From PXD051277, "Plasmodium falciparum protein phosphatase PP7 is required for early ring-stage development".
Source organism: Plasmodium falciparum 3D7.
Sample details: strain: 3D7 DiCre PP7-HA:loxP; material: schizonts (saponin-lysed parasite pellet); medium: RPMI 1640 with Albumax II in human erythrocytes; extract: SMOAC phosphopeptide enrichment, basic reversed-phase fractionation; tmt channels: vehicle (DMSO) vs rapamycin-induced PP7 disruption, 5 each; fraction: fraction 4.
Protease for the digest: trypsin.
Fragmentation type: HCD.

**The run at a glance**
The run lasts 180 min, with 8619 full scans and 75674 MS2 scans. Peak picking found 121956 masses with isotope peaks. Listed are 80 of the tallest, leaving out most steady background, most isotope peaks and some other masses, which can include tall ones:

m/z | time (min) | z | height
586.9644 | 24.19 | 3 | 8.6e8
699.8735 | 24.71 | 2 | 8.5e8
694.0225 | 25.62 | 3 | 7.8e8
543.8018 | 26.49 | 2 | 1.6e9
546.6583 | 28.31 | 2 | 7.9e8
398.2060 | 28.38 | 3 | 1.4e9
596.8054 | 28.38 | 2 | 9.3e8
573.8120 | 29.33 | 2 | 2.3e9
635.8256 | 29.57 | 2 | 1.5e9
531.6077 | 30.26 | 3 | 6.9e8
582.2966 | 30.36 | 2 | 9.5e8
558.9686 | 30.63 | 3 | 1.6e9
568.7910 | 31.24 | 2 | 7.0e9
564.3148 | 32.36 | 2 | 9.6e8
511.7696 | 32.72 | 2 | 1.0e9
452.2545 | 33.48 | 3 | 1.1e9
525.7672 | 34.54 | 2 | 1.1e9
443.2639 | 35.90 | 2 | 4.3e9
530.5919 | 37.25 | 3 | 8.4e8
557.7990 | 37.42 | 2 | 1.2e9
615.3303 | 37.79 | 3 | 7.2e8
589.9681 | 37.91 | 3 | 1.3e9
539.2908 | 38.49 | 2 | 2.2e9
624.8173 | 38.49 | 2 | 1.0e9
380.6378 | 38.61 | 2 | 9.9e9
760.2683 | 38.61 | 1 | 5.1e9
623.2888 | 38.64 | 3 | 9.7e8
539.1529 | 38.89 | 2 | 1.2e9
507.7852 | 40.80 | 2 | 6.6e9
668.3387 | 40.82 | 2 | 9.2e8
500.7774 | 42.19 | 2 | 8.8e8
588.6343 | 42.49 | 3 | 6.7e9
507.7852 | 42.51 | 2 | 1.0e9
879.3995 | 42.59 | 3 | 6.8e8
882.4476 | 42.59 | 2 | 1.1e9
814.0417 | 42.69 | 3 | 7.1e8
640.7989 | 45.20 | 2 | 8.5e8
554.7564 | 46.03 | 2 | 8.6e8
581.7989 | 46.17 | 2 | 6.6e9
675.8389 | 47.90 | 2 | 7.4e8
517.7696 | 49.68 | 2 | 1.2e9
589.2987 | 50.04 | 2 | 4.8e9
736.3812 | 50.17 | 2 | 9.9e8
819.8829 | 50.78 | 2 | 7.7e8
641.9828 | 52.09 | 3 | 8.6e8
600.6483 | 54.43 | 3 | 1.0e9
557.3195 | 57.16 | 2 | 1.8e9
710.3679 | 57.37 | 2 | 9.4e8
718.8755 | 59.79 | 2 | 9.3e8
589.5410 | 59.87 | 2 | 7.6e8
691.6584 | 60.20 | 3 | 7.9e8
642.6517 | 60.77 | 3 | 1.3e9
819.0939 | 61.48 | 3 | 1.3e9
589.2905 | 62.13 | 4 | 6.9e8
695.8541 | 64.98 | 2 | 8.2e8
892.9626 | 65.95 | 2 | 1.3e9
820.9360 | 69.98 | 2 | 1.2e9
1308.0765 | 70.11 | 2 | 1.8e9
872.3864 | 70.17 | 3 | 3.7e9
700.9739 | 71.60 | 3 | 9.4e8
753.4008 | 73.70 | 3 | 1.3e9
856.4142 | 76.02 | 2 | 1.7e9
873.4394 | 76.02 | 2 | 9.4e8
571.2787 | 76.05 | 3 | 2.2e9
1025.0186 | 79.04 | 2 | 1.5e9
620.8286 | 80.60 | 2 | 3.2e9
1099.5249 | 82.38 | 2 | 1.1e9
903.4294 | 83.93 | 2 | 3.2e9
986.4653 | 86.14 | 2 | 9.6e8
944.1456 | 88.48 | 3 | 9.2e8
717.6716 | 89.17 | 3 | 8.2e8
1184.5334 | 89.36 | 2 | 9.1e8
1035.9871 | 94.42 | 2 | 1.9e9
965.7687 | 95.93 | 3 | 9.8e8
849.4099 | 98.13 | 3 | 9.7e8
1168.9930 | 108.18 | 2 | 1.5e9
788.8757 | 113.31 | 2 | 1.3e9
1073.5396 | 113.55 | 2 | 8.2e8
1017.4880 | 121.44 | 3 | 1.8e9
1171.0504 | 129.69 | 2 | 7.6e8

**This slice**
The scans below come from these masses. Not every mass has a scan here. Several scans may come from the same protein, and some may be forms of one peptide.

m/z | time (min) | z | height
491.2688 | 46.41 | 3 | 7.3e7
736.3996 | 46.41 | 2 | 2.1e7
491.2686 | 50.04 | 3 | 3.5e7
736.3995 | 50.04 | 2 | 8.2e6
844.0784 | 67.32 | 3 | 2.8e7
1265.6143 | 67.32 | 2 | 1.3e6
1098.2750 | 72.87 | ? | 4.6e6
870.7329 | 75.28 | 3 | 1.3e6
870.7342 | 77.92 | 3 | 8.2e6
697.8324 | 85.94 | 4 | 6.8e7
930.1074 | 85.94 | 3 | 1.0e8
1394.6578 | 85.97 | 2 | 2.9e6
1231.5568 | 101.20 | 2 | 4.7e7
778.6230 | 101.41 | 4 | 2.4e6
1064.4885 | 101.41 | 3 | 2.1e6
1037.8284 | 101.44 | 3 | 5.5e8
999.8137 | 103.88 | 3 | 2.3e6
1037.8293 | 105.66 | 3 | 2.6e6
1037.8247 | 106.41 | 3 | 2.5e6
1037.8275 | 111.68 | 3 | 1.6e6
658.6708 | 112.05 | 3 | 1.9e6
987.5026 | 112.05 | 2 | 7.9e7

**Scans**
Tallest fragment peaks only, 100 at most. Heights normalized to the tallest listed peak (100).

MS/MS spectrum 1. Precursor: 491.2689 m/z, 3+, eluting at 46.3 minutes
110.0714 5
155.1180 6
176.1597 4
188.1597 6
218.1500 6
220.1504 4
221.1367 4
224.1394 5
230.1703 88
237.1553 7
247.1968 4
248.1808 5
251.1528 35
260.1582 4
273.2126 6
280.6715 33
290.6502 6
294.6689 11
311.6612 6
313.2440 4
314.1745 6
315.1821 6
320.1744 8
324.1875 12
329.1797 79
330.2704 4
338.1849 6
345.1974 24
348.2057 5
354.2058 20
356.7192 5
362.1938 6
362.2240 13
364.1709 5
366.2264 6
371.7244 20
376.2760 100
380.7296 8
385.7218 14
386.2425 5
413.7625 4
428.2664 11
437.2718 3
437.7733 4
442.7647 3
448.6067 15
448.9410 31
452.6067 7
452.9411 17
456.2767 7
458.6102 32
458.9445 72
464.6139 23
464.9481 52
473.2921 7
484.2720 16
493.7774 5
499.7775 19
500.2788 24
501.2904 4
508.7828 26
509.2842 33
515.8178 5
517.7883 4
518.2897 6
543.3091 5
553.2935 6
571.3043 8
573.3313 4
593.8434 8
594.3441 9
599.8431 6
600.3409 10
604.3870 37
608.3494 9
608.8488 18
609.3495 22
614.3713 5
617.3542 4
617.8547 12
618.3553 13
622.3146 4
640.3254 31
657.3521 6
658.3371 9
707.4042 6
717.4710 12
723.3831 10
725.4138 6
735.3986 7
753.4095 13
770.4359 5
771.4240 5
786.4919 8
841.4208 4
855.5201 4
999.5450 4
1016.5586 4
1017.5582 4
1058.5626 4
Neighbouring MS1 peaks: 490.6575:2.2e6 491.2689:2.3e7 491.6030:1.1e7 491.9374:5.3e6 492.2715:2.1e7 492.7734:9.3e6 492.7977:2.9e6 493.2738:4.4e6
Proposed peptide: [+229.1629]-DRSS[+79.9663]LIDK[+229.1629]
Reliability: high
Source protein: Uncharacterized protein (PF3D7_0308300, O77324)
Annotation:
| m/z | ion |
|---|---|
| 376.28 | y1+ |
| 604.39 | y3+ |
| 717.47 | y4+ |
| 345.20 | b1+ |
| 251.15 | b2++ |
| 294.67 | b3++ |
| 473.29 | y2-H2O+ |
| 786.49 | y5-H3PO4+ |
| 484.27 | b2-NH3+ |
| 571.30 | b3-NH3+ |
| 657.35 | b4-H3PO4+ |
| 329.18 | b4-H3PO4++ |
| 770.44 | b5-H3PO4+ |
| 385.72 | b5-H3PO4++ |
| 499.78 | b7-H3PO4++ |
| 458.61 | parent-H3PO4+++ |
| 230.17 | tag ion |
| 500.28 | b7-H3PO4++ isotope |

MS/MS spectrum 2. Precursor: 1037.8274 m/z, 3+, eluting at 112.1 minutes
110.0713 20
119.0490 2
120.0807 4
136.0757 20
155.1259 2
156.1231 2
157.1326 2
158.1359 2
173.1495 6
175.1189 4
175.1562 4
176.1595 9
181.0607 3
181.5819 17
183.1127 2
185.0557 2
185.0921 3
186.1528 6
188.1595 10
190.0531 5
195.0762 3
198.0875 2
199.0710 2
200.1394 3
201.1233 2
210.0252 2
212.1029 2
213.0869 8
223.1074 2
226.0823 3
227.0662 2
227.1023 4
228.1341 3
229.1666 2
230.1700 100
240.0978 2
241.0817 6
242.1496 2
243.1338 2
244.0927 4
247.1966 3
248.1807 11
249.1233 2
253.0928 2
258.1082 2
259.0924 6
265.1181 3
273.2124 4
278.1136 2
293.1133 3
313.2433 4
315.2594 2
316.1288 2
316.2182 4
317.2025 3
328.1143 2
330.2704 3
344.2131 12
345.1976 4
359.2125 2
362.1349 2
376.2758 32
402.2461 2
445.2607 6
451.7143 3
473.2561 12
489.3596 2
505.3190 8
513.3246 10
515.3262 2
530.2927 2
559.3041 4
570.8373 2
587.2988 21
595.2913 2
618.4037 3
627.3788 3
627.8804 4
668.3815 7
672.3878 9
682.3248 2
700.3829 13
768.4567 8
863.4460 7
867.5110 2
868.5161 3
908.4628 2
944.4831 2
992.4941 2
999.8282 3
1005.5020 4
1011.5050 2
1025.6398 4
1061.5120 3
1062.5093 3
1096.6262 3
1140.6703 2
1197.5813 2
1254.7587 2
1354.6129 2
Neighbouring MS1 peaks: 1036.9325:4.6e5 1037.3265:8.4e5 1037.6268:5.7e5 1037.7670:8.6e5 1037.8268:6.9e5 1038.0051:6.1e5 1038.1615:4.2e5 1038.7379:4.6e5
Proposed peptide: [+229.1629]-NENIYES[+79.9663]YEEYDIDK[+229.1629]YEK[+229.1629]
Reliability: low
Alternative assignments: [+229.1629]-NENIYESYEEY[+79.9663]DIDK[+229.1629]YEK[+229.1629] - very low; [+229.1629]-NENIYESY[+79.9663]EEYDIDK[+229.1629]YEK[+229.1629] - very low
Source protein: Uncharacterized protein (PF3D7_0308300, O77324)
Annotation, assuming the first:
| m/z | ion |
|---|---|
| 376.28 | y1+ |
| 505.32 | y2+ |
| 668.38 | y3+ |
| 1025.64 | y4+ |
| 513.32 | y4++ |
| 1140.67 | y5+ |
| 570.84 | y5++ |
| 627.38 | y6++ |
| 344.21 | b1+ |
| 473.26 | b2+ |
| 587.30 | b3+ |
| 700.38 | b4+ |
| 863.45 | b5+ |
| 992.49 | b6+ |
| 1011.51 | y12-H3PO4++ |
| 1061.51 | b7-H3PO4+ |
| 316.22 | a1+ |
| 445.26 | a2+ |
| 559.30 | a3+ |
| 672.39 | a4+ |
| 136.08 | Y immonium |
| 230.17 | tag ion |
| 627.88 | y6++ isotope |
| 1062.51 | b7-H3PO4+ isotope |

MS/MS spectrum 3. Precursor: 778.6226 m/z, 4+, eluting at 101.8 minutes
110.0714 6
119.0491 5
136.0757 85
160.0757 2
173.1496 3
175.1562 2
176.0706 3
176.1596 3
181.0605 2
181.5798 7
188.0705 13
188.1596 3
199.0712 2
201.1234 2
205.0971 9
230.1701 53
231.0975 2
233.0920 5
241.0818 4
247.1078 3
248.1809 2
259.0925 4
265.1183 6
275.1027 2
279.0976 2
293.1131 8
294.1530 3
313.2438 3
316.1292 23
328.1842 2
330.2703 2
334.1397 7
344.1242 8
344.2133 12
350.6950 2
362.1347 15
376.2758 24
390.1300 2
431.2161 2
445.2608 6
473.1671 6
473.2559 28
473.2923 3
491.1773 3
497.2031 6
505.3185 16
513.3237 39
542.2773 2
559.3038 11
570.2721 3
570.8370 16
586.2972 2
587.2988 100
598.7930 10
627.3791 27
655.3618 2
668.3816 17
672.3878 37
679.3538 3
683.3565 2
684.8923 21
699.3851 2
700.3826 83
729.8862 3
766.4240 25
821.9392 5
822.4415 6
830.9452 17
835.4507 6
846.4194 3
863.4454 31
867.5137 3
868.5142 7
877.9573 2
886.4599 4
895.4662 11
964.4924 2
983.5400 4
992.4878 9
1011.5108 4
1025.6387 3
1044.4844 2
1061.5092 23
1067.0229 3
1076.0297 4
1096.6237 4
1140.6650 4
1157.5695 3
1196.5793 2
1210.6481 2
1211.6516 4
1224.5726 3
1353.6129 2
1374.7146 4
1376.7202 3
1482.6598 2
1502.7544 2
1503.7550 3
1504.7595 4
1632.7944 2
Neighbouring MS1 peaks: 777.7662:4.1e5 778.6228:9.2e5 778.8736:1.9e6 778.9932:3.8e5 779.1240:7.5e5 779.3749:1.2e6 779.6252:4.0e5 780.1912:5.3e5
Proposed peptide: [+229.1629]-NENIYES[+79.9663]YEEYDIDK[+229.1629]YEK[+229.1629]
Reliability: high
Source protein: Uncharacterized protein (PF3D7_0308300, O77324)
Annotation:
| m/z | ion |
|---|---|
| 376.28 | y1+ |
| 505.32 | y2+ |
| 668.38 | y3+ |
| 1025.64 | y4+ |
| 513.32 | y4++ |
| 1140.67 | y5+ |
| 570.84 | y5++ |
| 627.38 | y6++ |
| 684.89 | y7++ |
| 766.42 | y8++ |
| 830.95 | y9++ |
| 895.47 | y10++ |
| 344.21 | b1+ |
| 473.26 | b2+ |
| 587.30 | b3+ |
| 700.38 | b4+ |
| 863.45 | b5+ |
| 992.49 | b6+ |
| 821.94 | y9-H2O++ |
| 886.46 | y10-H2O++ |
| 1011.51 | y12-H3PO4++ |
| 1076.03 | y13-H3PO4++ |
| 1157.57 | y14-H3PO4++ |
| 570.27 | b3-NH3+ |
| 683.36 | b4-NH3+ |
| 846.42 | b5-NH3+ |
| 1061.51 | b7-H3PO4+ |
| 1224.57 | b8-H3PO4+ |
| 1353.61 | b9-H3PO4+ |
| 1482.66 | b10-H3PO4+ |
| 445.26 | a2+ |
| 559.30 | a3+ |
| 672.39 | a4+ |
| 835.45 | a5+ |
| 964.49 | a6+ |
| 231.10 | int. EE-CO |
| 241.08 | int. EE-H2O |
| 259.09 | int. EE |
| 265.12 | int. YE-CO |
| 275.10 | int. YE-H2O |
| 279.10 | int. YD |
| 293.11 | int. YE |
| 473.29 | int. DK[+229.1629] |
| 136.08 | Y immonium |
| 230.17 | tag ion |
| 822.44 | y9-H2O++ isotope |

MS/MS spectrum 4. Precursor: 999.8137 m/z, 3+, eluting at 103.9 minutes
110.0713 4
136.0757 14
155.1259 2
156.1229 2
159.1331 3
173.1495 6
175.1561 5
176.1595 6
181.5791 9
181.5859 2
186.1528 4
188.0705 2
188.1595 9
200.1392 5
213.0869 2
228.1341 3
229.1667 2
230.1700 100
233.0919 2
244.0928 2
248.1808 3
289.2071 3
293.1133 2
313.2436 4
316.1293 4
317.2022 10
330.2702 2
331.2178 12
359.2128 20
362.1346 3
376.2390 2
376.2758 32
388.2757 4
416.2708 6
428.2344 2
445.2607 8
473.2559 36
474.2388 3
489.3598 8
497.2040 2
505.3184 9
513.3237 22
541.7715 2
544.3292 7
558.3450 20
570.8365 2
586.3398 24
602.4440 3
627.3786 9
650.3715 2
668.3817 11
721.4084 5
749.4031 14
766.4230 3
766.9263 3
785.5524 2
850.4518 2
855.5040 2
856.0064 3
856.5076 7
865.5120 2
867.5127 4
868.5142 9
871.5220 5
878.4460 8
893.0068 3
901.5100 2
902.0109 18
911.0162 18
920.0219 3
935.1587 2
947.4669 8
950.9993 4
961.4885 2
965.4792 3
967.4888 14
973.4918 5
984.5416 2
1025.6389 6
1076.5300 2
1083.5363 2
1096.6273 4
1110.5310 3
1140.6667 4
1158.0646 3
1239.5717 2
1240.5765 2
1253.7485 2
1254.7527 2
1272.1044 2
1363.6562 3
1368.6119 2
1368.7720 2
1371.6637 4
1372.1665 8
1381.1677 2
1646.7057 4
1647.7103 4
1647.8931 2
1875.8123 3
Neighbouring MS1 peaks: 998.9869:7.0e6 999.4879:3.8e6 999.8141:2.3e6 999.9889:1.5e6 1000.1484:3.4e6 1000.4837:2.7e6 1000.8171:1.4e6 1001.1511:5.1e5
Against scan 3, this peptide measures about 114.04 Da lighter. Recurring here: that scan's y2+, y3+, y4+, y4++, y5+, y5++, y6++ and y8++. Shifted by that mass: that scan's b2+ to 359.21 (b1+ here), b3+ to 473.26 (b2+ here), b4+ to 586.34 (b3+ here), b5+ to 749.40 (b4+ here), b6+ to 878.45 (b5+ here).
Proposed peptide: [+229.1629]-ENIYES[+79.9663]YEEYDIDK[+229.1629]YEK[+229.1629]
Reliability: high
Source protein: Uncharacterized protein (PF3D7_0308300, O77324)
Annotation:
| m/z | ion |
|---|---|
| 376.28 | y1+ |
| 505.32 | y2+ |
| 668.38 | y3+ |
| 1025.64 | y4+ |
| 513.32 | y4++ |
| 1140.67 | y5+ |
| 570.84 | y5++ |
| 1253.75 | y6+ |
| 627.38 | y6++ |
| 1368.77 | y7+ |
| 766.42 | y8++ |
| 359.21 | b1+ |
| 473.26 | b2+ |
| 586.34 | b3+ |
| 749.40 | b4+ |
| 878.45 | b5+ |
| 650.37 | y3-H2O+ |
| 947.47 | b6-H3PO4+ |
| 1110.53 | b7-H3PO4+ |
| 1239.57 | b8-H3PO4+ |
| 1368.61 | b9-H3PO4+ |
| 1646.71 | b11-H3PO4+ |
| 331.22 | a1+ |
| 445.26 | a2+ |
| 558.35 | a3+ |
| 721.41 | a4+ |
| 850.45 | a5+ |
| 200.14 | int. NI-CO |
| 228.13 | int. NI |
| 293.11 | int. YE |
| 136.08 | Y immonium |
| 230.17 | tag ion |
| 766.93 | y8++ isotope |
| 1240.58 | b8-H3PO4+ isotope |
| 1254.75 | y6+ isotope |
| 1647.71 | b11-H3PO4+ isotope |

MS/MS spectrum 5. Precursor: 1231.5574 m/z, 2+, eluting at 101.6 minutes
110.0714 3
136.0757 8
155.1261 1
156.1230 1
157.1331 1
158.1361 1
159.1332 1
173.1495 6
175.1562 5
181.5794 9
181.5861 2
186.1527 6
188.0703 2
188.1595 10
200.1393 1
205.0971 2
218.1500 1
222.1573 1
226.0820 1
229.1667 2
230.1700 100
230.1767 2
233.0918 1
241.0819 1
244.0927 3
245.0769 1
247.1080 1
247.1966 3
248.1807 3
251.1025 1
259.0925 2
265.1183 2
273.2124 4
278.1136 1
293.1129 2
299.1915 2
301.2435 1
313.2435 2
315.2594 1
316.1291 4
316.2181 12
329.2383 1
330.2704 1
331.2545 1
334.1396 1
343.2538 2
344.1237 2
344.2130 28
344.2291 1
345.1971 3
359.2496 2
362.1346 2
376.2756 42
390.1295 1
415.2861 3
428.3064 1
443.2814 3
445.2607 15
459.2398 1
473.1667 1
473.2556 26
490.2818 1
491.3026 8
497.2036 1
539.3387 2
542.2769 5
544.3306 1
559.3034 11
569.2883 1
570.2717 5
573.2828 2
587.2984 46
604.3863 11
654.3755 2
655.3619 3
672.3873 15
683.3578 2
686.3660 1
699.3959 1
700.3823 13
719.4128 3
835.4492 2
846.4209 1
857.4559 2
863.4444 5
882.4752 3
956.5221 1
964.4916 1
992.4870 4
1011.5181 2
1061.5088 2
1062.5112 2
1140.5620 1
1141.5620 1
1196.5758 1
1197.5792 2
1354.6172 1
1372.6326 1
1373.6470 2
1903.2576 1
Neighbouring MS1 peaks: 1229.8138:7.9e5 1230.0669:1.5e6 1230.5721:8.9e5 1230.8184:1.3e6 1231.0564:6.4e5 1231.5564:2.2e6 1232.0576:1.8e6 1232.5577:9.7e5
Compared with scan 3, the neutral mass is about 649.36 Da lighter. The peaks in common include scan 3's b1+, b2+, b3+, b4+, b5+, b6+ and y1+. Moved by the same mass: scan 3's y5+ to 491.30 (y2+ here).
Proposed peptide: [+229.1629]-NENIYES[+79.9663]YEEYDIDK[+229.1629]
Reliability: low
Alternative assignments: [+229.1629]-NENIYESY[+79.9663]EEYDIDK[+229.1629] - low
Source protein: Uncharacterized protein (PF3D7_0308300, O77324)
Annotation, assuming the first:
| m/z | ion |
|---|---|
| 376.28 | y1+ |
| 491.30 | y2+ |
| 604.39 | y3+ |
| 719.41 | y4+ |
| 882.48 | y5+ |
| 1011.52 | y6+ |
| 1140.56 | y7+ |
| 344.21 | b1+ |
| 473.26 | b2+ |
| 587.30 | b3+ |
| 700.38 | b4+ |
| 863.44 | b5+ |
| 992.49 | b6+ |
| 359.25 | y1-NH3+ |
| 569.29 | b3-H2O+ |
| 570.27 | b3-NH3+ |
| 683.36 | b4-NH3+ |
| 846.42 | b5-NH3+ |
| 1061.51 | b7-H3PO4+ |
| 316.22 | a1+ |
| 445.26 | a2+ |
| 559.30 | a3+ |
| 672.39 | a4+ |
| 835.45 | a5+ |
| 964.49 | a6+ |
| 226.08 | int. EN-H2O |
| 241.08 | int. EE-H2O |
| 244.09 | int. EN |
| 259.09 | int. EE |
| 265.12 | int. YE-CO |
| 293.11 | int. YE |
| 136.08 | Y immonium |
| 230.17 | tag ion |
| 1141.56 | y7+ isotope |

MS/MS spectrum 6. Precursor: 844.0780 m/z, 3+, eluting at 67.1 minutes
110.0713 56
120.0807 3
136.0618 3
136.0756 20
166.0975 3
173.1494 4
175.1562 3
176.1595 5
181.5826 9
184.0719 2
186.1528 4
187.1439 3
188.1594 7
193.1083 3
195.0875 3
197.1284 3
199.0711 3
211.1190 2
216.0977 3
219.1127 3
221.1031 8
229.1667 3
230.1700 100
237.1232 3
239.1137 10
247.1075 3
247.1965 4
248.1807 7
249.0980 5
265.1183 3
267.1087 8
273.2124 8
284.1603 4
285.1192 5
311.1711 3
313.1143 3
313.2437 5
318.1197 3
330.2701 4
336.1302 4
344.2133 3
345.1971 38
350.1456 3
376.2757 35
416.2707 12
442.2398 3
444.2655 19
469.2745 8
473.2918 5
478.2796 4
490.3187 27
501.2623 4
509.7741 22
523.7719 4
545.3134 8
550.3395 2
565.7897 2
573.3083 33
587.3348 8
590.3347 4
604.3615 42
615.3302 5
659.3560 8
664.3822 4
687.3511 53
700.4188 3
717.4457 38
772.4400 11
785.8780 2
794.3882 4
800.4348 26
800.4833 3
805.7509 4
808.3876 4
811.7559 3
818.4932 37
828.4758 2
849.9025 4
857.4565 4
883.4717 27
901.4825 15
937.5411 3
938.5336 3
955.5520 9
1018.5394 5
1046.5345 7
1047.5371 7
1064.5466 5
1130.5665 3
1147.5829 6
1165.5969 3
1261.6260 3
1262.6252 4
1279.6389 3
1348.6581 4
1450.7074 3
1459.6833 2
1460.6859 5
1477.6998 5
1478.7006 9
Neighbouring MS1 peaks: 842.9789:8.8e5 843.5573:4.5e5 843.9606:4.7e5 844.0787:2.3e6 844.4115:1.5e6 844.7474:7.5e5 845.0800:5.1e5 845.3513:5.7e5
Proposed peptide: [+229.1629]-DVENLTYTNS[+79.9663]EHTLNNK[+229.1629]
Reliability: fairly high
Source protein: Uncharacterized protein (PF3D7_0308300, O77324)
Annotation:
| m/z | ion |
|---|---|
| 376.28 | y1+ |
| 490.32 | y2+ |
| 604.36 | y3+ |
| 717.45 | y4+ |
| 818.49 | y5+ |
| 955.55 | y6+ |
| 478.28 | y6++ |
| 345.20 | b1+ |
| 444.27 | b2+ |
| 573.31 | b3+ |
| 687.35 | b4+ |
| 800.43 | b5+ |
| 901.48 | b6+ |
| 1064.55 | b7+ |
| 1165.60 | b8+ |
| 1279.64 | b9+ |
| 473.29 | y2-NH3+ |
| 587.33 | y3-NH3+ |
| 700.42 | y4-NH3+ |
| 800.48 | y5-H2O+ |
| 937.54 | y6-H2O+ |
| 938.53 | y6-NH3+ |
| 469.27 | y6-H2O++ |
| 883.47 | b6-H2O+ |
| 1046.53 | b7-H2O+ |
| 1147.58 | b8-H2O+ |
| 1261.63 | b9-H2O+ |
| 1348.66 | b10-H3PO4+ |
| 1477.70 | b11-H3PO4+ |
| 416.27 | a2+ |
| 545.31 | a3+ |
| 659.36 | a4+ |
| 772.44 | a5+ |
| 211.12 | int. HT-CO |
| 216.10 | int. TN |
| 221.10 | int. HT-H2O |
| 237.12 | int. TY-CO |
| 239.11 | int. HT |
| 247.11 | int. TY-H2O |
| 249.10 | int. EH-H2O |
| 265.12 | int. TY |
| 267.11 | int. EH |
| 110.07 | H immonium |
| 136.08 | Y immonium |
| 230.17 | tag ion |
| 1047.54 | b7-H2O+ isotope |
| 1262.63 | b9-H2O+ isotope |
| 1478.70 | b11-H3PO4+ isotope |

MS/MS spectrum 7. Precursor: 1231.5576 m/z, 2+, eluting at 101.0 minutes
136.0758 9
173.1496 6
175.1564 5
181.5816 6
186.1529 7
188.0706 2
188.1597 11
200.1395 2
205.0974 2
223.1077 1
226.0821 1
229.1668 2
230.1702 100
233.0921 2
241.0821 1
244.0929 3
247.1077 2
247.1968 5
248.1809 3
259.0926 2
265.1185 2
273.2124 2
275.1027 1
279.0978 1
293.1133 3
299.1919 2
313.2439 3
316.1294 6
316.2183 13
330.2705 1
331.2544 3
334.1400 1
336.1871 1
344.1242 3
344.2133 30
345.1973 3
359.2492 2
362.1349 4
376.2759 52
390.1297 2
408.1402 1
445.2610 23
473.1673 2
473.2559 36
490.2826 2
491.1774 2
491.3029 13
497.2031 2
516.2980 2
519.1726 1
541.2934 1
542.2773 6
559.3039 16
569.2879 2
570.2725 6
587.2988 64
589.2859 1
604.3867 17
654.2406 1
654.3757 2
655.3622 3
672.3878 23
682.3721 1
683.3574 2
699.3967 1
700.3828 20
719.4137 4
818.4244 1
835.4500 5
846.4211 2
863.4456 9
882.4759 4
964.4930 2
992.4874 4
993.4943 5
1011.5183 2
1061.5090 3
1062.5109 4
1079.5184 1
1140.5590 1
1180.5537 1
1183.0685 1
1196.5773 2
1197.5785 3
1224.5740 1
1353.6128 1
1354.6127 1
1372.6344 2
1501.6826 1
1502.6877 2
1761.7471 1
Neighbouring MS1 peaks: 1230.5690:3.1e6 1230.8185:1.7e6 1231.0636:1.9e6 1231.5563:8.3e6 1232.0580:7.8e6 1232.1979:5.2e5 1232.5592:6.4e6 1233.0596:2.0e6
Against scan 3, this peptide measures about 649.36 Da lighter. Shared peaks include that scan's b1+, b2+, b3+, b4+, b5+, b6+ and y1+. Shifted by that mass: scan 3's y5+ to 491.30 (y2+ here).
Proposed peptide: [+229.1629]-NENIYES[+79.9663]YEEYDIDK[+229.1629]
Reliability: high
Source protein: Uncharacterized protein (PF3D7_0308300, O77324)
Annotation:
| m/z | ion |
|---|---|
| 376.28 | y1+ |
| 491.30 | y2+ |
| 604.39 | y3+ |
| 719.41 | y4+ |
| 882.48 | y5+ |
| 1011.52 | y6+ |
| 1140.56 | y7+ |
| 344.21 | b1+ |
| 473.26 | b2+ |
| 587.30 | b3+ |
| 700.38 | b4+ |
| 863.45 | b5+ |
| 992.49 | b6+ |
| 359.25 | y1-NH3+ |
| 1501.68 | y10-H3PO4+ |
| 569.29 | b3-H2O+ |
| 570.27 | b3-NH3+ |
| 682.37 | b4-H2O+ |
| 683.36 | b4-NH3+ |
| 846.42 | b5-NH3+ |
| 1061.51 | b7-H3PO4+ |
| 1224.57 | b8-H3PO4+ |
| 1353.61 | b9-H3PO4+ |
| 316.22 | a1+ |
| 445.26 | a2+ |
| 559.30 | a3+ |
| 672.39 | a4+ |
| 835.45 | a5+ |
| 964.49 | a6+ |
| 226.08 | int. EN-H2O |
| 241.08 | int. EE-H2O |
| 244.09 | int. EN |
| 259.09 | int. EE |
| 265.12 | int. YE-CO |
| 275.10 | int. YE-H2O |
| 279.10 | int. YD |
| 293.11 | int. YE |
| 390.13 | int. EYD-H2O |
| 408.14 | int. EYD |
| 136.08 | Y immonium |
| 230.17 | tag ion |
| 993.49 | b6+ isotope |
| 1062.51 | b7-H3PO4+ isotope |
| 1354.61 | b9-H3PO4+ isotope |
| 1502.69 | y10-H3PO4+ isotope |

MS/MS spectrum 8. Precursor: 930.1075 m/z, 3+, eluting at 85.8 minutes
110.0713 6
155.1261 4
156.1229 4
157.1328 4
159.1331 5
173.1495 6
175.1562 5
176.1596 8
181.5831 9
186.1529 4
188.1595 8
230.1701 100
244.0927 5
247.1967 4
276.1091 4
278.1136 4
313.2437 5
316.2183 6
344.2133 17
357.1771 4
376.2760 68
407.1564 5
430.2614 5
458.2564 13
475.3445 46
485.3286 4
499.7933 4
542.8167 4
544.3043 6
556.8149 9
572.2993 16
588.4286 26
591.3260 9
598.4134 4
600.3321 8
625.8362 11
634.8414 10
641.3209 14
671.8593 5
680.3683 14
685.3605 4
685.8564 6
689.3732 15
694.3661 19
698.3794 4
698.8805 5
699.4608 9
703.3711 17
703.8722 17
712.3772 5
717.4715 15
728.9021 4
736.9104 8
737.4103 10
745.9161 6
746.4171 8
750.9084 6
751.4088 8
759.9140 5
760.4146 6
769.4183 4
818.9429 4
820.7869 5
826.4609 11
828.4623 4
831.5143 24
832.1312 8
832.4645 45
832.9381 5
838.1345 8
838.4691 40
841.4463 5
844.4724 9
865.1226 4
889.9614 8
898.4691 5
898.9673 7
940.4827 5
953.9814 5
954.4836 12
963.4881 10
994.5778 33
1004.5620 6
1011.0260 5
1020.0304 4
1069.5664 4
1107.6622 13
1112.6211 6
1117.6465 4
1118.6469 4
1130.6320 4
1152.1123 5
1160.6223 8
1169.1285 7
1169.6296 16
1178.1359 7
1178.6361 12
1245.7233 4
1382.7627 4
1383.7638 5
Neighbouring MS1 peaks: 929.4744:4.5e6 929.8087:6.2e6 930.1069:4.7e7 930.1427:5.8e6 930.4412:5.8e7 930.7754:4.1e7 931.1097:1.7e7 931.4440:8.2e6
Proposed peptide: [+229.1629]-NNNS[+79.9663]K[+229.1629]NS[+79.9663]S[+79.9663]HLYNEIVK[+229.1629]
Reliability: high
Source protein: Uncharacterized protein (PF3D7_0308300, O77324)
Annotation:
| m/z | ion |
|---|---|
| 376.28 | y1+ |
| 475.34 | y2+ |
| 588.43 | y3+ |
| 717.47 | y4+ |
| 831.51 | y5+ |
| 994.58 | y6+ |
| 1107.66 | y7+ |
| 344.21 | b1+ |
| 458.26 | b2+ |
| 572.30 | b3+ |
| 699.46 | y4-H2O+ |
| 641.32 | b4-H3PO4+ |
| 499.79 | b5-H3PO4++ |
| 1112.62 | b6-H3PO4+ |
| 556.81 | b6-H3PO4++ |
| 316.22 | a1+ |
| 430.26 | a2+ |
| 544.30 | a3+ |
| 357.18 | int. NEI |
| 407.16 | int. YNE |
| 110.07 | H immonium |
| 230.17 | tag ion |

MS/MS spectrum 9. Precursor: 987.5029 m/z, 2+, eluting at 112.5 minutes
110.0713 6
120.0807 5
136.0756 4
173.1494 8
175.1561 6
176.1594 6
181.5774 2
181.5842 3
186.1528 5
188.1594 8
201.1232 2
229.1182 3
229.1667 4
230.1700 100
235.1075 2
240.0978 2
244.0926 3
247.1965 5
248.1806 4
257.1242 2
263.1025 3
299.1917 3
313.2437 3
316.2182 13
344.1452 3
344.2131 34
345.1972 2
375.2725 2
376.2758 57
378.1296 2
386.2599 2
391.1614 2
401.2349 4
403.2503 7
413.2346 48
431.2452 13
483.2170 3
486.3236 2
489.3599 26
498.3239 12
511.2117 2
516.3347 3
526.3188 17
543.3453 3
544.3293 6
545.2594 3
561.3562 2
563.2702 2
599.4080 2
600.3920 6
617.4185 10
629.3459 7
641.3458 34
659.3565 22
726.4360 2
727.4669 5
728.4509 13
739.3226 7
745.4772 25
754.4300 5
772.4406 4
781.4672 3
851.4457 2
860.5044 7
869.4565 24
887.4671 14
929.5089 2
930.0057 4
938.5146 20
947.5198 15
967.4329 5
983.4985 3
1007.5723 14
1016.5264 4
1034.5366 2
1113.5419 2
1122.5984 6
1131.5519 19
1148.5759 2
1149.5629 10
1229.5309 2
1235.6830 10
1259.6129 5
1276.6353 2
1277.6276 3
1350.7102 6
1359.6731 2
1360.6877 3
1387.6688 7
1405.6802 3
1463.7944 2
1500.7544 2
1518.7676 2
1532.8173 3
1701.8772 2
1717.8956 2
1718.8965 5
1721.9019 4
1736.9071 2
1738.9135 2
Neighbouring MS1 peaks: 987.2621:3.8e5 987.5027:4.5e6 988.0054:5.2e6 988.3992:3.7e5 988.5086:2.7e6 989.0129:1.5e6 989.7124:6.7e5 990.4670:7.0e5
Proposed peptide: [+229.1629]-NS[+79.9663]IDLDFDQQIK[+229.1629]
Reliability: high
Source protein: Uncharacterized protein (PF3D7_0308300, O77324)
Annotation:
| m/z | ion |
|---|---|
| 376.28 | y1+ |
| 489.36 | y2+ |
| 617.42 | y3+ |
| 745.48 | y4+ |
| 860.50 | y5+ |
| 1007.57 | y6+ |
| 1122.60 | y7+ |
| 1235.68 | y8+ |
| 1350.71 | y9+ |
| 1463.79 | y10+ |
| 344.21 | b1+ |
| 511.21 | b2+ |
| 739.32 | b4+ |
| 967.43 | b6+ |
| 1229.53 | b8+ |
| 599.41 | y3-H2O+ |
| 600.39 | y3-NH3+ |
| 727.47 | y4-H2O+ |
| 728.45 | y4-NH3+ |
| 1532.82 | y11-H3PO4+ |
| 413.23 | b2-H3PO4+ |
| 526.32 | b3-H3PO4+ |
| 641.35 | b4-H3PO4+ |
| 754.43 | b5-H3PO4+ |
| 869.46 | b6-H3PO4+ |
| 1016.53 | b7-H3PO4+ |
| 1131.55 | b8-H3PO4+ |
| 1259.61 | b9-H3PO4+ |
| 1387.67 | b10-H3PO4+ |
| 1500.75 | b11-H3PO4+ |
| 316.22 | a1+ |
| 483.22 | a2+ |
| 938.51 | parent-H3PO4++ |
| 201.12 | int. ID-CO |
| 229.12 | int. ID |
| 235.11 | int. DF-CO |
| 244.09 | int. DQ |
| 257.12 | int. QQ |
| 263.10 | int. DF |
| 344.15 | int. DLD |
| 378.13 | int. DFD |
| 391.16 | int. FDQ |
| 120.08 | F immonium |
| 230.17 | tag ion |

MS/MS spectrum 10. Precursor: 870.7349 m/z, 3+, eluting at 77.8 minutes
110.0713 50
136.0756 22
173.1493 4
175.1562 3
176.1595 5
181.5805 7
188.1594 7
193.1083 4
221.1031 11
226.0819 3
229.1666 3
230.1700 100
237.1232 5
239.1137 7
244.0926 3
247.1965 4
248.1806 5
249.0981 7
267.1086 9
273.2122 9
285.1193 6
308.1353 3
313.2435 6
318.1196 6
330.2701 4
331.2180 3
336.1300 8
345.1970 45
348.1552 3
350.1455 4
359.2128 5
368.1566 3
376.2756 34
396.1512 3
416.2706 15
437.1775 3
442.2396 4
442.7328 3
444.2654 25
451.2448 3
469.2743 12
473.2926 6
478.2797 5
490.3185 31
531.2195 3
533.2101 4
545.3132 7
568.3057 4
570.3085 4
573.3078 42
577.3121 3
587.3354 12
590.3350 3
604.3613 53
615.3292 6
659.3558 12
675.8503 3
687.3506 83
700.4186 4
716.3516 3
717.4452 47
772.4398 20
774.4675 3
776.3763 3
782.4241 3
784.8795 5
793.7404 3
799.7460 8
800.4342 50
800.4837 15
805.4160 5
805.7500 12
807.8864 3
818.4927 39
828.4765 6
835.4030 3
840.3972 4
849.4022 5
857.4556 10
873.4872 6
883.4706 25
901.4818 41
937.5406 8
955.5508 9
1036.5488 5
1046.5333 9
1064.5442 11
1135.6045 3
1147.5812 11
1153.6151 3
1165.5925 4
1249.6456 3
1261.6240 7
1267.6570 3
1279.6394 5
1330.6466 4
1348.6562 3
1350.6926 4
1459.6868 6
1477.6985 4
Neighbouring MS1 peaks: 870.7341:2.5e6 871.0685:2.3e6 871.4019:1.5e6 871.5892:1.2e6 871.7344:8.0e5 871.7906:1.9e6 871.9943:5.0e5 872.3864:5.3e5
Relative to scan 6, this peptide measures about 79.97 Da heavier. The peaks in common include scan 6's b7+, y1+, y2+, y3+, y4+, y5+, y6+ and y6++.
Proposed peptide: [+229.1629]-DVENLTYT[+79.9663]NS[+79.9663]EHTLNNK[+229.1629]
Reliability: fairly high
Source protein: Uncharacterized protein (PF3D7_0308300, O77324)
Annotation:
| m/z | ion |
|---|---|
| 376.28 | y1+ |
| 490.32 | y2+ |
| 604.36 | y3+ |
| 717.45 | y4+ |
| 818.49 | y5+ |
| 955.55 | y6+ |
| 478.28 | y6++ |
| 345.20 | b1+ |
| 444.27 | b2+ |
| 573.31 | b3+ |
| 687.35 | b4+ |
| 800.43 | b5+ |
| 901.48 | b6+ |
| 1064.54 | b7+ |
| 473.29 | y2-NH3+ |
| 587.34 | y3-NH3+ |
| 700.42 | y4-NH3+ |
| 800.48 | y5-H2O+ |
| 937.54 | y6-H2O+ |
| 469.27 | y6-H2O++ |
| 1153.62 | y8-H3PO4+ |
| 577.31 | y8-H3PO4++ |
| 1267.66 | y9-H3PO4+ |
| 782.42 | b5-H2O+ |
| 883.47 | b6-H2O+ |
| 1046.53 | b7-H2O+ |
| 1147.58 | b8-H3PO4+ |
| 1261.62 | b9-H3PO4+ |
| 416.27 | a2+ |
| 545.31 | a3+ |
| 659.36 | a4+ |
| 772.44 | a5+ |
| 873.49 | a6+ |
| 1036.55 | a7+ |
| 221.10 | int. HT-H2O |
| 226.08 | int. EN-H2O |
| 239.11 | int. HT |
| 244.09 | int. EN |
| 249.10 | int. EH-H2O |
| 267.11 | int. EH |
| 350.15 | int. EHT-H2O |
| 368.16 | int. EHT |
| 110.07 | H immonium |
| 136.08 | Y immonium |
| 230.17 | tag ion |

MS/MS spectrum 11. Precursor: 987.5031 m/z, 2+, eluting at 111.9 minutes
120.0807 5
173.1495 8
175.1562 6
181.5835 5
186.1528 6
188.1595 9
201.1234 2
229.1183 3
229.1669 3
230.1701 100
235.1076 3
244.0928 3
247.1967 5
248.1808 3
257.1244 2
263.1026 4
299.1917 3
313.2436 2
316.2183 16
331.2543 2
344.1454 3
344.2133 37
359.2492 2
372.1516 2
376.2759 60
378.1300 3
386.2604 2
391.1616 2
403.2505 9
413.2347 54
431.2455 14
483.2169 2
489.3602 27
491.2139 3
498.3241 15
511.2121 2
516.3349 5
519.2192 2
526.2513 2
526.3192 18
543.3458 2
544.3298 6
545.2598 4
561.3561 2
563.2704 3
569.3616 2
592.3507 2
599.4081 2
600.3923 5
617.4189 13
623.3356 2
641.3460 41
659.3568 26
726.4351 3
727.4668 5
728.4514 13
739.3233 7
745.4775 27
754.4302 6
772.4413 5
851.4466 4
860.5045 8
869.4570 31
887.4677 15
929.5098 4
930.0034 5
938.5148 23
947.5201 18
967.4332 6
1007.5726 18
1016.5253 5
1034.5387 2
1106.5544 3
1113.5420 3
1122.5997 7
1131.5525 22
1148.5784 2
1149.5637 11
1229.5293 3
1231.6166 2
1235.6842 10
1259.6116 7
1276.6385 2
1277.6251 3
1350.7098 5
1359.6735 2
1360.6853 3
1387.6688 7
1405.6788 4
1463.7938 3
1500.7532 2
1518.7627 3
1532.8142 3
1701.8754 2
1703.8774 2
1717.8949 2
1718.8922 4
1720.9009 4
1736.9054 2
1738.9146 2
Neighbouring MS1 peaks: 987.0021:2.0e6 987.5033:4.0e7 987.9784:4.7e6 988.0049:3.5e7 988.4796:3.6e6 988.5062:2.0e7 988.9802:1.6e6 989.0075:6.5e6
The same precursor as scan 9. Recurring here: that scan's y3+, y4+, y5+, y6+, y7+, y8+, y9+ and y10+.
Proposed peptide: [+229.1629]-NS[+79.9663]IDLDFDQQIK[+229.1629]
Reliability: high
Source protein: Uncharacterized protein (PF3D7_0308300, O77324)
Annotation:
| m/z | ion |
|---|---|
| 376.28 | y1+ |
| 489.36 | y2+ |
| 617.42 | y3+ |
| 745.48 | y4+ |
| 860.50 | y5+ |
| 1007.57 | y6+ |
| 1122.60 | y7+ |
| 1235.68 | y8+ |
| 1350.71 | y9+ |
| 1463.79 | y10+ |
| 344.21 | b1+ |
| 511.21 | b2+ |
| 739.32 | b4+ |
| 967.43 | b6+ |
| 1229.53 | b8+ |
| 359.25 | y1-NH3+ |
| 599.41 | y3-H2O+ |
| 600.39 | y3-NH3+ |
| 727.47 | y4-H2O+ |
| 728.45 | y4-NH3+ |
| 1532.81 | y11-H3PO4+ |
| 413.23 | b2-H3PO4+ |
| 526.32 | b3-H3PO4+ |
| 641.35 | b4-H3PO4+ |
| 754.43 | b5-H3PO4+ |
| 869.46 | b6-H3PO4+ |
| 1016.53 | b7-H3PO4+ |
| 1131.55 | b8-H3PO4+ |
| 1259.61 | b9-H3PO4+ |
| 1387.67 | b10-H3PO4+ |
| 1500.75 | b11-H3PO4+ |
| 316.22 | a1+ |
| 483.22 | a2+ |
| 938.51 | parent-H3PO4++ |
| 201.12 | int. ID-CO |
| 229.12 | int. ID |
| 235.11 | int. DF-CO |
| 244.09 | int. DQ |
| 257.12 | int. QQ |
| 263.10 | int. DF |
| 344.15 | int. DLD |
| 372.15 | int. DQQ |
| 378.13 | int. DFD |
| 391.16 | int. FDQ |
| 491.21 | int. DLDF |
| 519.22 | int. FDQQ |
| 120.08 | F immonium |
| 230.17 | tag ion |

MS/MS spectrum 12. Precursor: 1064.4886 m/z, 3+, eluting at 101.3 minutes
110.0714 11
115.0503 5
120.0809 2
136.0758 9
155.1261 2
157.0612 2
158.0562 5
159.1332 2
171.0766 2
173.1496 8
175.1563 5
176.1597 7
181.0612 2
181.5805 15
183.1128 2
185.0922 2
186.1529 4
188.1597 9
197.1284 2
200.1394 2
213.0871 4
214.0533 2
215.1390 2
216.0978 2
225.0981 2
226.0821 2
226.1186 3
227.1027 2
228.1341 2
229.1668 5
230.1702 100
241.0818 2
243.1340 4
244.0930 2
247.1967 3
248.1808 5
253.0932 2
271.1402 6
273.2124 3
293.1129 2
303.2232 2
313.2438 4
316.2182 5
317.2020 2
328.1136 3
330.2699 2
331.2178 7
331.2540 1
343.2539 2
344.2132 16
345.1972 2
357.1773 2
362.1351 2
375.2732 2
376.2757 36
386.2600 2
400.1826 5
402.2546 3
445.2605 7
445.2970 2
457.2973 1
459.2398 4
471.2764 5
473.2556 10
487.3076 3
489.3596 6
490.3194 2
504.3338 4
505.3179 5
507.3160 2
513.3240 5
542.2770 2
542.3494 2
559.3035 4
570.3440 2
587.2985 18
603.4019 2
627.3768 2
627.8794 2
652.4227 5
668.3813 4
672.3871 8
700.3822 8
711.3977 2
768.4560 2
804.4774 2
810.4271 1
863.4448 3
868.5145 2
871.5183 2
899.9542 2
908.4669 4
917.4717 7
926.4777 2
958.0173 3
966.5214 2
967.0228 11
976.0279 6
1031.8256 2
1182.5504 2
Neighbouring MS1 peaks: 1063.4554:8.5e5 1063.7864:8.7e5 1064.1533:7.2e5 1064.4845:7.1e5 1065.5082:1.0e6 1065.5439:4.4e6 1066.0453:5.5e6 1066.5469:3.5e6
Proposed peptide: [+229.1629]-NENIYES[+79.9663]YEEY[+79.9663]DIDK[+229.1629]YEK[+229.1629]
Reliability: low
Alternative assignments: [+229.1629]-NENIYES[+79.9663]Y[+79.9663]EEYDIDK[+229.1629]YEK[+229.1629] - very low; [+229.1629]-NENIYESY[+79.9663]EEY[+79.9663]DIDK[+229.1629]YEK[+229.1629] - very low
Source protein: Uncharacterized protein (PF3D7_0308300, O77324), if the peptide is right
Annotation, assuming the first:
| m/z | ion |
|---|---|
| 376.28 | y1+ |
| 505.32 | y2+ |
| 668.38 | y3+ |
| 513.32 | y4++ |
| 627.38 | y6++ |
| 344.21 | b1+ |
| 473.26 | b2+ |
| 587.30 | b3+ |
| 700.38 | b4+ |
| 863.44 | b5+ |
| 487.31 | y2-H2O+ |
| 316.22 | a1+ |
| 445.26 | a2+ |
| 559.30 | a3+ |
| 672.39 | a4+ |
| 1031.83 | parent-H3PO4+++ |
| 357.18 | int. ENI |
| 136.08 | Y immonium |
| 230.17 | tag ion |
| 627.88 | y6++ isotope |

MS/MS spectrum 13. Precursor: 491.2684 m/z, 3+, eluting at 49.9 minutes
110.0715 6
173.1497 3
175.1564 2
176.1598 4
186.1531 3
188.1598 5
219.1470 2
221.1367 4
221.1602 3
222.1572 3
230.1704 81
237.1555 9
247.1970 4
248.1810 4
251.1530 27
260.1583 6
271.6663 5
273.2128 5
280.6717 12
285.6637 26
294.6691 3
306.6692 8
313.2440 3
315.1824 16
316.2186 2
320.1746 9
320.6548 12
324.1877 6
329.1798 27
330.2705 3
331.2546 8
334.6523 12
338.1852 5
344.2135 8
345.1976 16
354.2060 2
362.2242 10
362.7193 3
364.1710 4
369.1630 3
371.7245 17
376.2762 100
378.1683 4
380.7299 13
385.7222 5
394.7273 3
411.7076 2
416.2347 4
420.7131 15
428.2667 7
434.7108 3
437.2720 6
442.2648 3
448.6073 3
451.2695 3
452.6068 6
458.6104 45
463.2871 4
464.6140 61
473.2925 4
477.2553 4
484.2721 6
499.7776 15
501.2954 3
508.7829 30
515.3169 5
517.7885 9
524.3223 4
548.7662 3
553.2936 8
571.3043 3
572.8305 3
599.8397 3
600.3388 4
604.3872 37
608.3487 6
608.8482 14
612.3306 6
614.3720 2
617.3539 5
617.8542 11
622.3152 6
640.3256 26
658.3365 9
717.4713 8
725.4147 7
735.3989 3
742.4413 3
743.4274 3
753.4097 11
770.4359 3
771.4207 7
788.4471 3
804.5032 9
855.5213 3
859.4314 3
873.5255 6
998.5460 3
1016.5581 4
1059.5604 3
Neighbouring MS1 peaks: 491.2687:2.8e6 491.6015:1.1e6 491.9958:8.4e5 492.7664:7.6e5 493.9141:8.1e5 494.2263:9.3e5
The same precursor as scan 1, but 4 min later. A modification may sit on another residue here, which would move the fragments between the two sites. Recurring here: scan 1's b1+, b2++, y1+, y3+ and y4+.
Proposed peptide: [+229.1629]-DRS[+79.9663]SLIDK[+229.1629]
Reliability: fairly high
Alternative assignments: [+229.1629]-DRSS[+79.9663]LIDK[+229.1629] - very low
Source protein: Uncharacterized protein (PF3D7_0308300, O77324)
Annotation, assuming the first:
| m/z | ion |
|---|---|
| 376.28 | y1+ |
| 604.39 | y3+ |
| 717.47 | y4+ |
| 804.50 | y5+ |
| 345.20 | b1+ |
| 501.30 | b2+ |
| 251.15 | b2++ |
| 334.65 | b3++ |
| 378.17 | b4++ |
| 434.71 | b5++ |
| 548.77 | b7++ |
| 473.29 | y2-H2O+ |
| 873.53 | y6-H3PO4+ |
| 515.32 | y7-H3PO4++ |
| 484.27 | b2-NH3+ |
| 285.66 | b3-H3PO4++ |
| 329.18 | b4-H3PO4++ |
| 369.16 | b4-H2O++ |
| 770.44 | b5-H3PO4+ |
| 385.72 | b5-H3PO4++ |
| 442.26 | b6-H3PO4++ |
| 998.55 | b7-H3PO4+ |
| 499.78 | b7-H3PO4++ |
| 458.61 | parent-H3PO4+++ |
| 230.17 | tag ion |

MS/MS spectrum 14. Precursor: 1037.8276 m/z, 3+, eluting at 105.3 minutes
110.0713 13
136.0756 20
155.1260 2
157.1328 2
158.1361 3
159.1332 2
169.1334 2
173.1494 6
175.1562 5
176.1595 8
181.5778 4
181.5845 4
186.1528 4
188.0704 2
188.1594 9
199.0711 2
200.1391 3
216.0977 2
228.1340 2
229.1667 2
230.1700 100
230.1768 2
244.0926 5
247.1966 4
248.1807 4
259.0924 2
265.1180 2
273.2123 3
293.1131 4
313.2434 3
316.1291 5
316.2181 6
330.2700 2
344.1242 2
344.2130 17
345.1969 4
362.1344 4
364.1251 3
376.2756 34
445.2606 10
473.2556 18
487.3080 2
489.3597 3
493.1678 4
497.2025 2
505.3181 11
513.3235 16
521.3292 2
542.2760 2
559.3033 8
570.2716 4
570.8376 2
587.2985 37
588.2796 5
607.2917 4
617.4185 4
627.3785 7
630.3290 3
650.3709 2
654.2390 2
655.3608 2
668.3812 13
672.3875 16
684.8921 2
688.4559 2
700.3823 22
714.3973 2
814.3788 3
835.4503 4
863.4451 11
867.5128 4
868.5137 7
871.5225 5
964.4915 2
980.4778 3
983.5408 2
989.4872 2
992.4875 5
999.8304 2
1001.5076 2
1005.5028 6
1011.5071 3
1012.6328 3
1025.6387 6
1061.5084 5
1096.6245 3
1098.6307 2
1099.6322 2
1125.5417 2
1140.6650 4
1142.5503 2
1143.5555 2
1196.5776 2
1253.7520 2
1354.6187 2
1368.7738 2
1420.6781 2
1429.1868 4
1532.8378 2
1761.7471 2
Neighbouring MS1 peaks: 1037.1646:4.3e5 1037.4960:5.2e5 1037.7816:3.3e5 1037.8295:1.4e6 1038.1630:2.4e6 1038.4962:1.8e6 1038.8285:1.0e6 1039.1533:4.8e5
Same neutral mass as scan 3, at another charge, but 4 min later. Recurring here: scan 3's y2+, y3+, y4+, y4++, y5+, y5++, y6++ and y7++.
Proposed peptide: [+229.1629]-NENIYES[+79.9663]YEEYDIDK[+229.1629]YEK[+229.1629]
Reliability: fairly high
Alternative assignments: [+229.1629]-NENIYESY[+79.9663]EEYDIDK[+229.1629]YEK[+229.1629] - very low
Source protein: Uncharacterized protein (PF3D7_0308300, O77324)
Annotation, assuming the first:
| m/z | ion |
|---|---|
| 376.28 | y1+ |
| 505.32 | y2+ |
| 668.38 | y3+ |
| 1025.64 | y4+ |
| 513.32 | y4++ |
| 1140.67 | y5+ |
| 570.84 | y5++ |
| 1253.75 | y6+ |
| 627.38 | y6++ |
| 1368.77 | y7+ |
| 684.89 | y7++ |
| 344.21 | b1+ |
| 473.26 | b2+ |
| 587.30 | b3+ |
| 700.38 | b4+ |
| 863.45 | b5+ |
| 992.49 | b6+ |
| 487.31 | y2-H2O+ |
| 650.37 | y3-H2O+ |
| 1011.51 | y12-H3PO4++ |
| 570.27 | b3-NH3+ |
| 1061.51 | b7-H3PO4+ |
| 316.22 | a1+ |
| 445.26 | a2+ |
| 559.30 | a3+ |
| 672.39 | a4+ |
| 835.45 | a5+ |
| 964.49 | a6+ |
| 200.14 | int. NI-CO |
| 216.10 | int. EN-CO |
| 228.13 | int. NI |
| 244.09 | int. EN |
| 259.09 | int. EE |
| 265.12 | int. YE-CO |
| 293.11 | int. YE |
| 521.33 | int. K[+229.1629]Y |
| 136.08 | Y immonium |
| 230.17 | tag ion |

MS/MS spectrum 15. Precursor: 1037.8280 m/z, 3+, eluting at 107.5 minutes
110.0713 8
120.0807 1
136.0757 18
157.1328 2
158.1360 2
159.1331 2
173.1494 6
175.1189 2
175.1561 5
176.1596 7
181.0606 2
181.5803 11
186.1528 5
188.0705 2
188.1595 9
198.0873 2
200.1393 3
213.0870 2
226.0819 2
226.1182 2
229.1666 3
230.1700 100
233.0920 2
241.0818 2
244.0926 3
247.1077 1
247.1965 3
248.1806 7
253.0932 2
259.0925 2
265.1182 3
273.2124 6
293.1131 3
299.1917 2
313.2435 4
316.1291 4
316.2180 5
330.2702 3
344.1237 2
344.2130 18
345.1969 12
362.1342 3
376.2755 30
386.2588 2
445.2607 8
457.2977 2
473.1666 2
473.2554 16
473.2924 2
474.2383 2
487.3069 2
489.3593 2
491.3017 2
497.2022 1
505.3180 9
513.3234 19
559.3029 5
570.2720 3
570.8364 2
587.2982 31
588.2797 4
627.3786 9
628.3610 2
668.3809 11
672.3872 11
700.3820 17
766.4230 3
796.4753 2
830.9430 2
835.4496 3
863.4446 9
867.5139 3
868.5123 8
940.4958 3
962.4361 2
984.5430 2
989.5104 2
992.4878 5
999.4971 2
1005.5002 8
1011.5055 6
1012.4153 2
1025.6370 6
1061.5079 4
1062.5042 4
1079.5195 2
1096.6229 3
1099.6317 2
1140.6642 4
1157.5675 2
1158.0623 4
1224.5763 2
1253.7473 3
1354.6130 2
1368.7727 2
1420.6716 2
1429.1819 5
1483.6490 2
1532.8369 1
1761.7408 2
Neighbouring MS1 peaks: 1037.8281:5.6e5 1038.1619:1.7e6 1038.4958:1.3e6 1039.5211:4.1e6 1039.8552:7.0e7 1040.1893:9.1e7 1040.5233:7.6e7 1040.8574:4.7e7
Same neutral mass as scan 3, in a different charge state, but 6 min later. The peaks in common include that scan's y3+, y4+, y4++, y5+, y5++, y6++, y8++ and y9++.
Proposed peptide: [+229.1629]-NENIYES[+79.9663]YEEYDIDK[+229.1629]YEK[+229.1629]
Reliability: medium
Alternative assignments: [+229.1629]-NENIYESY[+79.9663]EEYDIDK[+229.1629]YEK[+229.1629] - very low; [+229.1629]-NENIYESYEEY[+79.9663]DIDK[+229.1629]YEK[+229.1629] - very low
Source protein: Uncharacterized protein (PF3D7_0308300, O77324)
Annotation, assuming the first:
| m/z | ion |
|---|---|
| 376.28 | y1+ |
| 505.32 | y2+ |
| 668.38 | y3+ |
| 1025.64 | y4+ |
| 513.32 | y4++ |
| 1140.66 | y5+ |
| 570.84 | y5++ |
| 1253.75 | y6+ |
| 627.38 | y6++ |
| 1368.77 | y7+ |
| 766.42 | y8++ |
| 830.94 | y9++ |
| 344.21 | b1+ |
| 473.26 | b2+ |
| 587.30 | b3+ |
| 700.38 | b4+ |
| 863.44 | b5+ |
| 992.49 | b6+ |
| 487.31 | y2-H2O+ |
| 1011.51 | y12-H3PO4++ |
| 1157.57 | y14-H3PO4++ |
| 570.27 | b3-NH3+ |
| 1061.51 | b7-H3PO4+ |
| 1224.58 | b8-H3PO4+ |
| 316.22 | a1+ |
| 445.26 | a2+ |
| 559.30 | a3+ |
| 672.39 | a4+ |
| 835.45 | a5+ |
| 226.08 | int. EN-H2O |
| 241.08 | int. EE-H2O |
| 244.09 | int. EN |
| 259.09 | int. EE |
| 265.12 | int. YE-CO |
| 293.11 | int. YE |
| 473.29 | int. DK[+229.1629] |
| 136.08 | Y immonium |
| 230.17 | tag ion |
| 1062.50 | b7-H3PO4+ isotope |
| 1158.06 | y14-H3PO4++ isotope |

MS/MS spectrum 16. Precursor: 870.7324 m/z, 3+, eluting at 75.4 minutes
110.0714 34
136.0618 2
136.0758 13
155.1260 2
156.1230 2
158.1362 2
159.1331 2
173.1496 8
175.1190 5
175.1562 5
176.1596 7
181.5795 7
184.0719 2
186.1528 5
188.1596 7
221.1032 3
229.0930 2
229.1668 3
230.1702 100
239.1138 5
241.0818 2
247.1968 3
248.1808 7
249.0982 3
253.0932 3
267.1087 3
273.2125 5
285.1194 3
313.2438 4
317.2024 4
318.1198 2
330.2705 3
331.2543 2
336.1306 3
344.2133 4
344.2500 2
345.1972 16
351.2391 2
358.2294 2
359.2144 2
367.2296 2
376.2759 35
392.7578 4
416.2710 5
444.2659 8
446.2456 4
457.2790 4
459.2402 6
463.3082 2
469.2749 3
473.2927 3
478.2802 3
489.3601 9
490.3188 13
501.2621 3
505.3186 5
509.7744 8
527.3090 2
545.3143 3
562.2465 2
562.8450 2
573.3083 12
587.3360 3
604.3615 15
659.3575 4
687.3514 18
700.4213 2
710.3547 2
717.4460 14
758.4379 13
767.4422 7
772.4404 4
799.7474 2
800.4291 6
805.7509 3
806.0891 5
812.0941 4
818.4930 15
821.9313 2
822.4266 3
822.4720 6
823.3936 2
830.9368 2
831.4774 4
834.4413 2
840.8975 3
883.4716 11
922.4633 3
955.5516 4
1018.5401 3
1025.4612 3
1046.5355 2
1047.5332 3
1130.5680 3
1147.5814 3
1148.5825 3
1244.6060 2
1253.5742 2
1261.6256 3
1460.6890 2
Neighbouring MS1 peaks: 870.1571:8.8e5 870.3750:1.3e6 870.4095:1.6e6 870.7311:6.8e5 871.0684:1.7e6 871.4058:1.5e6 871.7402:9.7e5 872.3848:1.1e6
Same precursor as scan 10, but 2 min earlier. A modification may sit on another residue here, which would move the fragments between the two sites. The peaks in common include scan 10's b5+, y1+, y2+, y3+, y4+, y5+, y6+ and y6++.
Proposed peptide: [+229.1629]-DVENLT[+79.9663]YTNS[+79.9663]EHTLNNK[+229.1629]
Reliability: medium
Alternative assignments: [+229.1629]-DVENLTYT[+79.9663]NS[+79.9663]EHTLNNK[+229.1629] - very low
Source protein: Uncharacterized protein (PF3D7_0308300, O77324)
Annotation, assuming the first:
| m/z | ion |
|---|---|
| 376.28 | y1+ |
| 490.32 | y2+ |
| 604.36 | y3+ |
| 717.45 | y4+ |
| 818.49 | y5+ |
| 955.55 | y6+ |
| 478.28 | y6++ |
| 345.20 | b1+ |
| 444.27 | b2+ |
| 573.31 | b3+ |
| 687.35 | b4+ |
| 800.43 | b5+ |
| 473.29 | y2-NH3+ |
| 587.34 | y3-NH3+ |
| 700.42 | y4-NH3+ |
| 469.27 | y6-H2O++ |
| 883.47 | b6-H3PO4+ |
| 1046.54 | b7-H3PO4+ |
| 1147.58 | b8-H3PO4+ |
| 1261.63 | b9-H3PO4+ |
| 317.20 | a1+ |
| 416.27 | a2+ |
| 545.31 | a3+ |
| 659.36 | a4+ |
| 772.44 | a5+ |
| 110.07 | H immonium |
| 136.08 | Y immonium |
| 230.17 | tag ion |
| 1047.53 | b7-H3PO4+ isotope |
| 1148.58 | b8-H3PO4+ isotope |

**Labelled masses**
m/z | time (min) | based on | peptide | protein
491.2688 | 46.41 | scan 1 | [+229.1629]-DRSS[+79.9663]LIDK[+229.1629] | Uncharacterized protein (O77324)
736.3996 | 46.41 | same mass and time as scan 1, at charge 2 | [+229.1629]-DRSS[+79.9663]LIDK[+229.1629] | Uncharacterized protein (O77324)
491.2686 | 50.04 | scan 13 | [+229.1629]-DRS[+79.9663]SLIDK[+229.1629] (site uncertain) | Uncharacterized protein (O77324)
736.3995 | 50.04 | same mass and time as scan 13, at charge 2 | [+229.1629]-DRS[+79.9663]SLIDK[+229.1629] (site uncertain) | Uncharacterized protein (O77324)
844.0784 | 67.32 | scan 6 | [+229.1629]-DVENLTYTNS[+79.9663]EHTLNNK[+229.1629] | Uncharacterized protein (O77324)
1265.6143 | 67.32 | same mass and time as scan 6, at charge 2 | [+229.1629]-DVENLTYTNS[+79.9663]EHTLNNK[+229.1629] | Uncharacterized protein (O77324)
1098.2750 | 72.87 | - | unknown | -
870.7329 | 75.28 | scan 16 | [+229.1629]-DVENLT[+79.9663]YTNS[+79.9663]EHTLNNK[+229.1629] (site uncertain) | Uncharacterized protein (O77324)
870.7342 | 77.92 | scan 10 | [+229.1629]-DVENLTYT[+79.9663]NS[+79.9663]EHTLNNK[+229.1629] | Uncharacterized protein (O77324)
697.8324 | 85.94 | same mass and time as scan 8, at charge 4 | [+229.1629]-NNNS[+79.9663]K[+229.1629]NS[+79.9663]S[+79.9663]HLYNEIVK[+229.1629] | Uncharacterized protein (O77324)
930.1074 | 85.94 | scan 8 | [+229.1629]-NNNS[+79.9663]K[+229.1629]NS[+79.9663]S[+79.9663]HLYNEIVK[+229.1629] | Uncharacterized protein (O77324)
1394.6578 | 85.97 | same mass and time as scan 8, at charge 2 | [+229.1629]-NNNS[+79.9663]K[+229.1629]NS[+79.9663]S[+79.9663]HLYNEIVK[+229.1629] | Uncharacterized protein (O77324)
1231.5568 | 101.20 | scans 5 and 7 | [+229.1629]-NENIYES[+79.9663]YEEYDIDK[+229.1629] | Uncharacterized protein (O77324)
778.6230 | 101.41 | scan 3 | [+229.1629]-NENIYES[+79.9663]YEEYDIDK[+229.1629]YEK[+229.1629] | Uncharacterized protein (O77324)
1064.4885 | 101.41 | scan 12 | [+229.1629]-NENIYES[+79.9663]YEEY[+79.9663]DIDK[+229.1629]YEK[+229.1629] (only a guess) | Uncharacterized protein (O77324), if the peptide is right
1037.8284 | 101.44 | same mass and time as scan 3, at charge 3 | [+229.1629]-NENIYES[+79.9663]YEEYDIDK[+229.1629]YEK[+229.1629] | Uncharacterized protein (O77324)
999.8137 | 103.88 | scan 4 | [+229.1629]-ENIYES[+79.9663]YEEYDIDK[+229.1629]YEK[+229.1629] | Uncharacterized protein (O77324)
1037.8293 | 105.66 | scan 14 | [+229.1629]-NENIYES[+79.9663]YEEYDIDK[+229.1629]YEK[+229.1629] (site uncertain) | Uncharacterized protein (O77324)
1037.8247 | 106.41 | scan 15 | [+229.1629]-NENIYES[+79.9663]YEEYDIDK[+229.1629]YEK[+229.1629] (site uncertain) | Uncharacterized protein (O77324)
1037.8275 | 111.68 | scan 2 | [+229.1629]-NENIYES[+79.9663]YEEYDIDK[+229.1629]YEK[+229.1629] (site uncertain) | Uncharacterized protein (O77324)
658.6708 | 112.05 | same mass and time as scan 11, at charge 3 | [+229.1629]-NS[+79.9663]IDLDFDQQIK[+229.1629] | Uncharacterized protein (O77324)
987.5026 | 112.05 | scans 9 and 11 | [+229.1629]-NS[+79.9663]IDLDFDQQIK[+229.1629] | Uncharacterized protein (O77324)

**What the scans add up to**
- Scans 1, 2, 3, 4, 5, 6, 7, 8, 9, 10, 11, 13, 14, 15 and 16: 7 peptides of Uncharacterized protein (PF3D7_0308300, O77324). These scans cover residues 45-52, 64-81, 146-162, 169-180 and 185-200 of its 337 residues. Scan 12 may belong here too.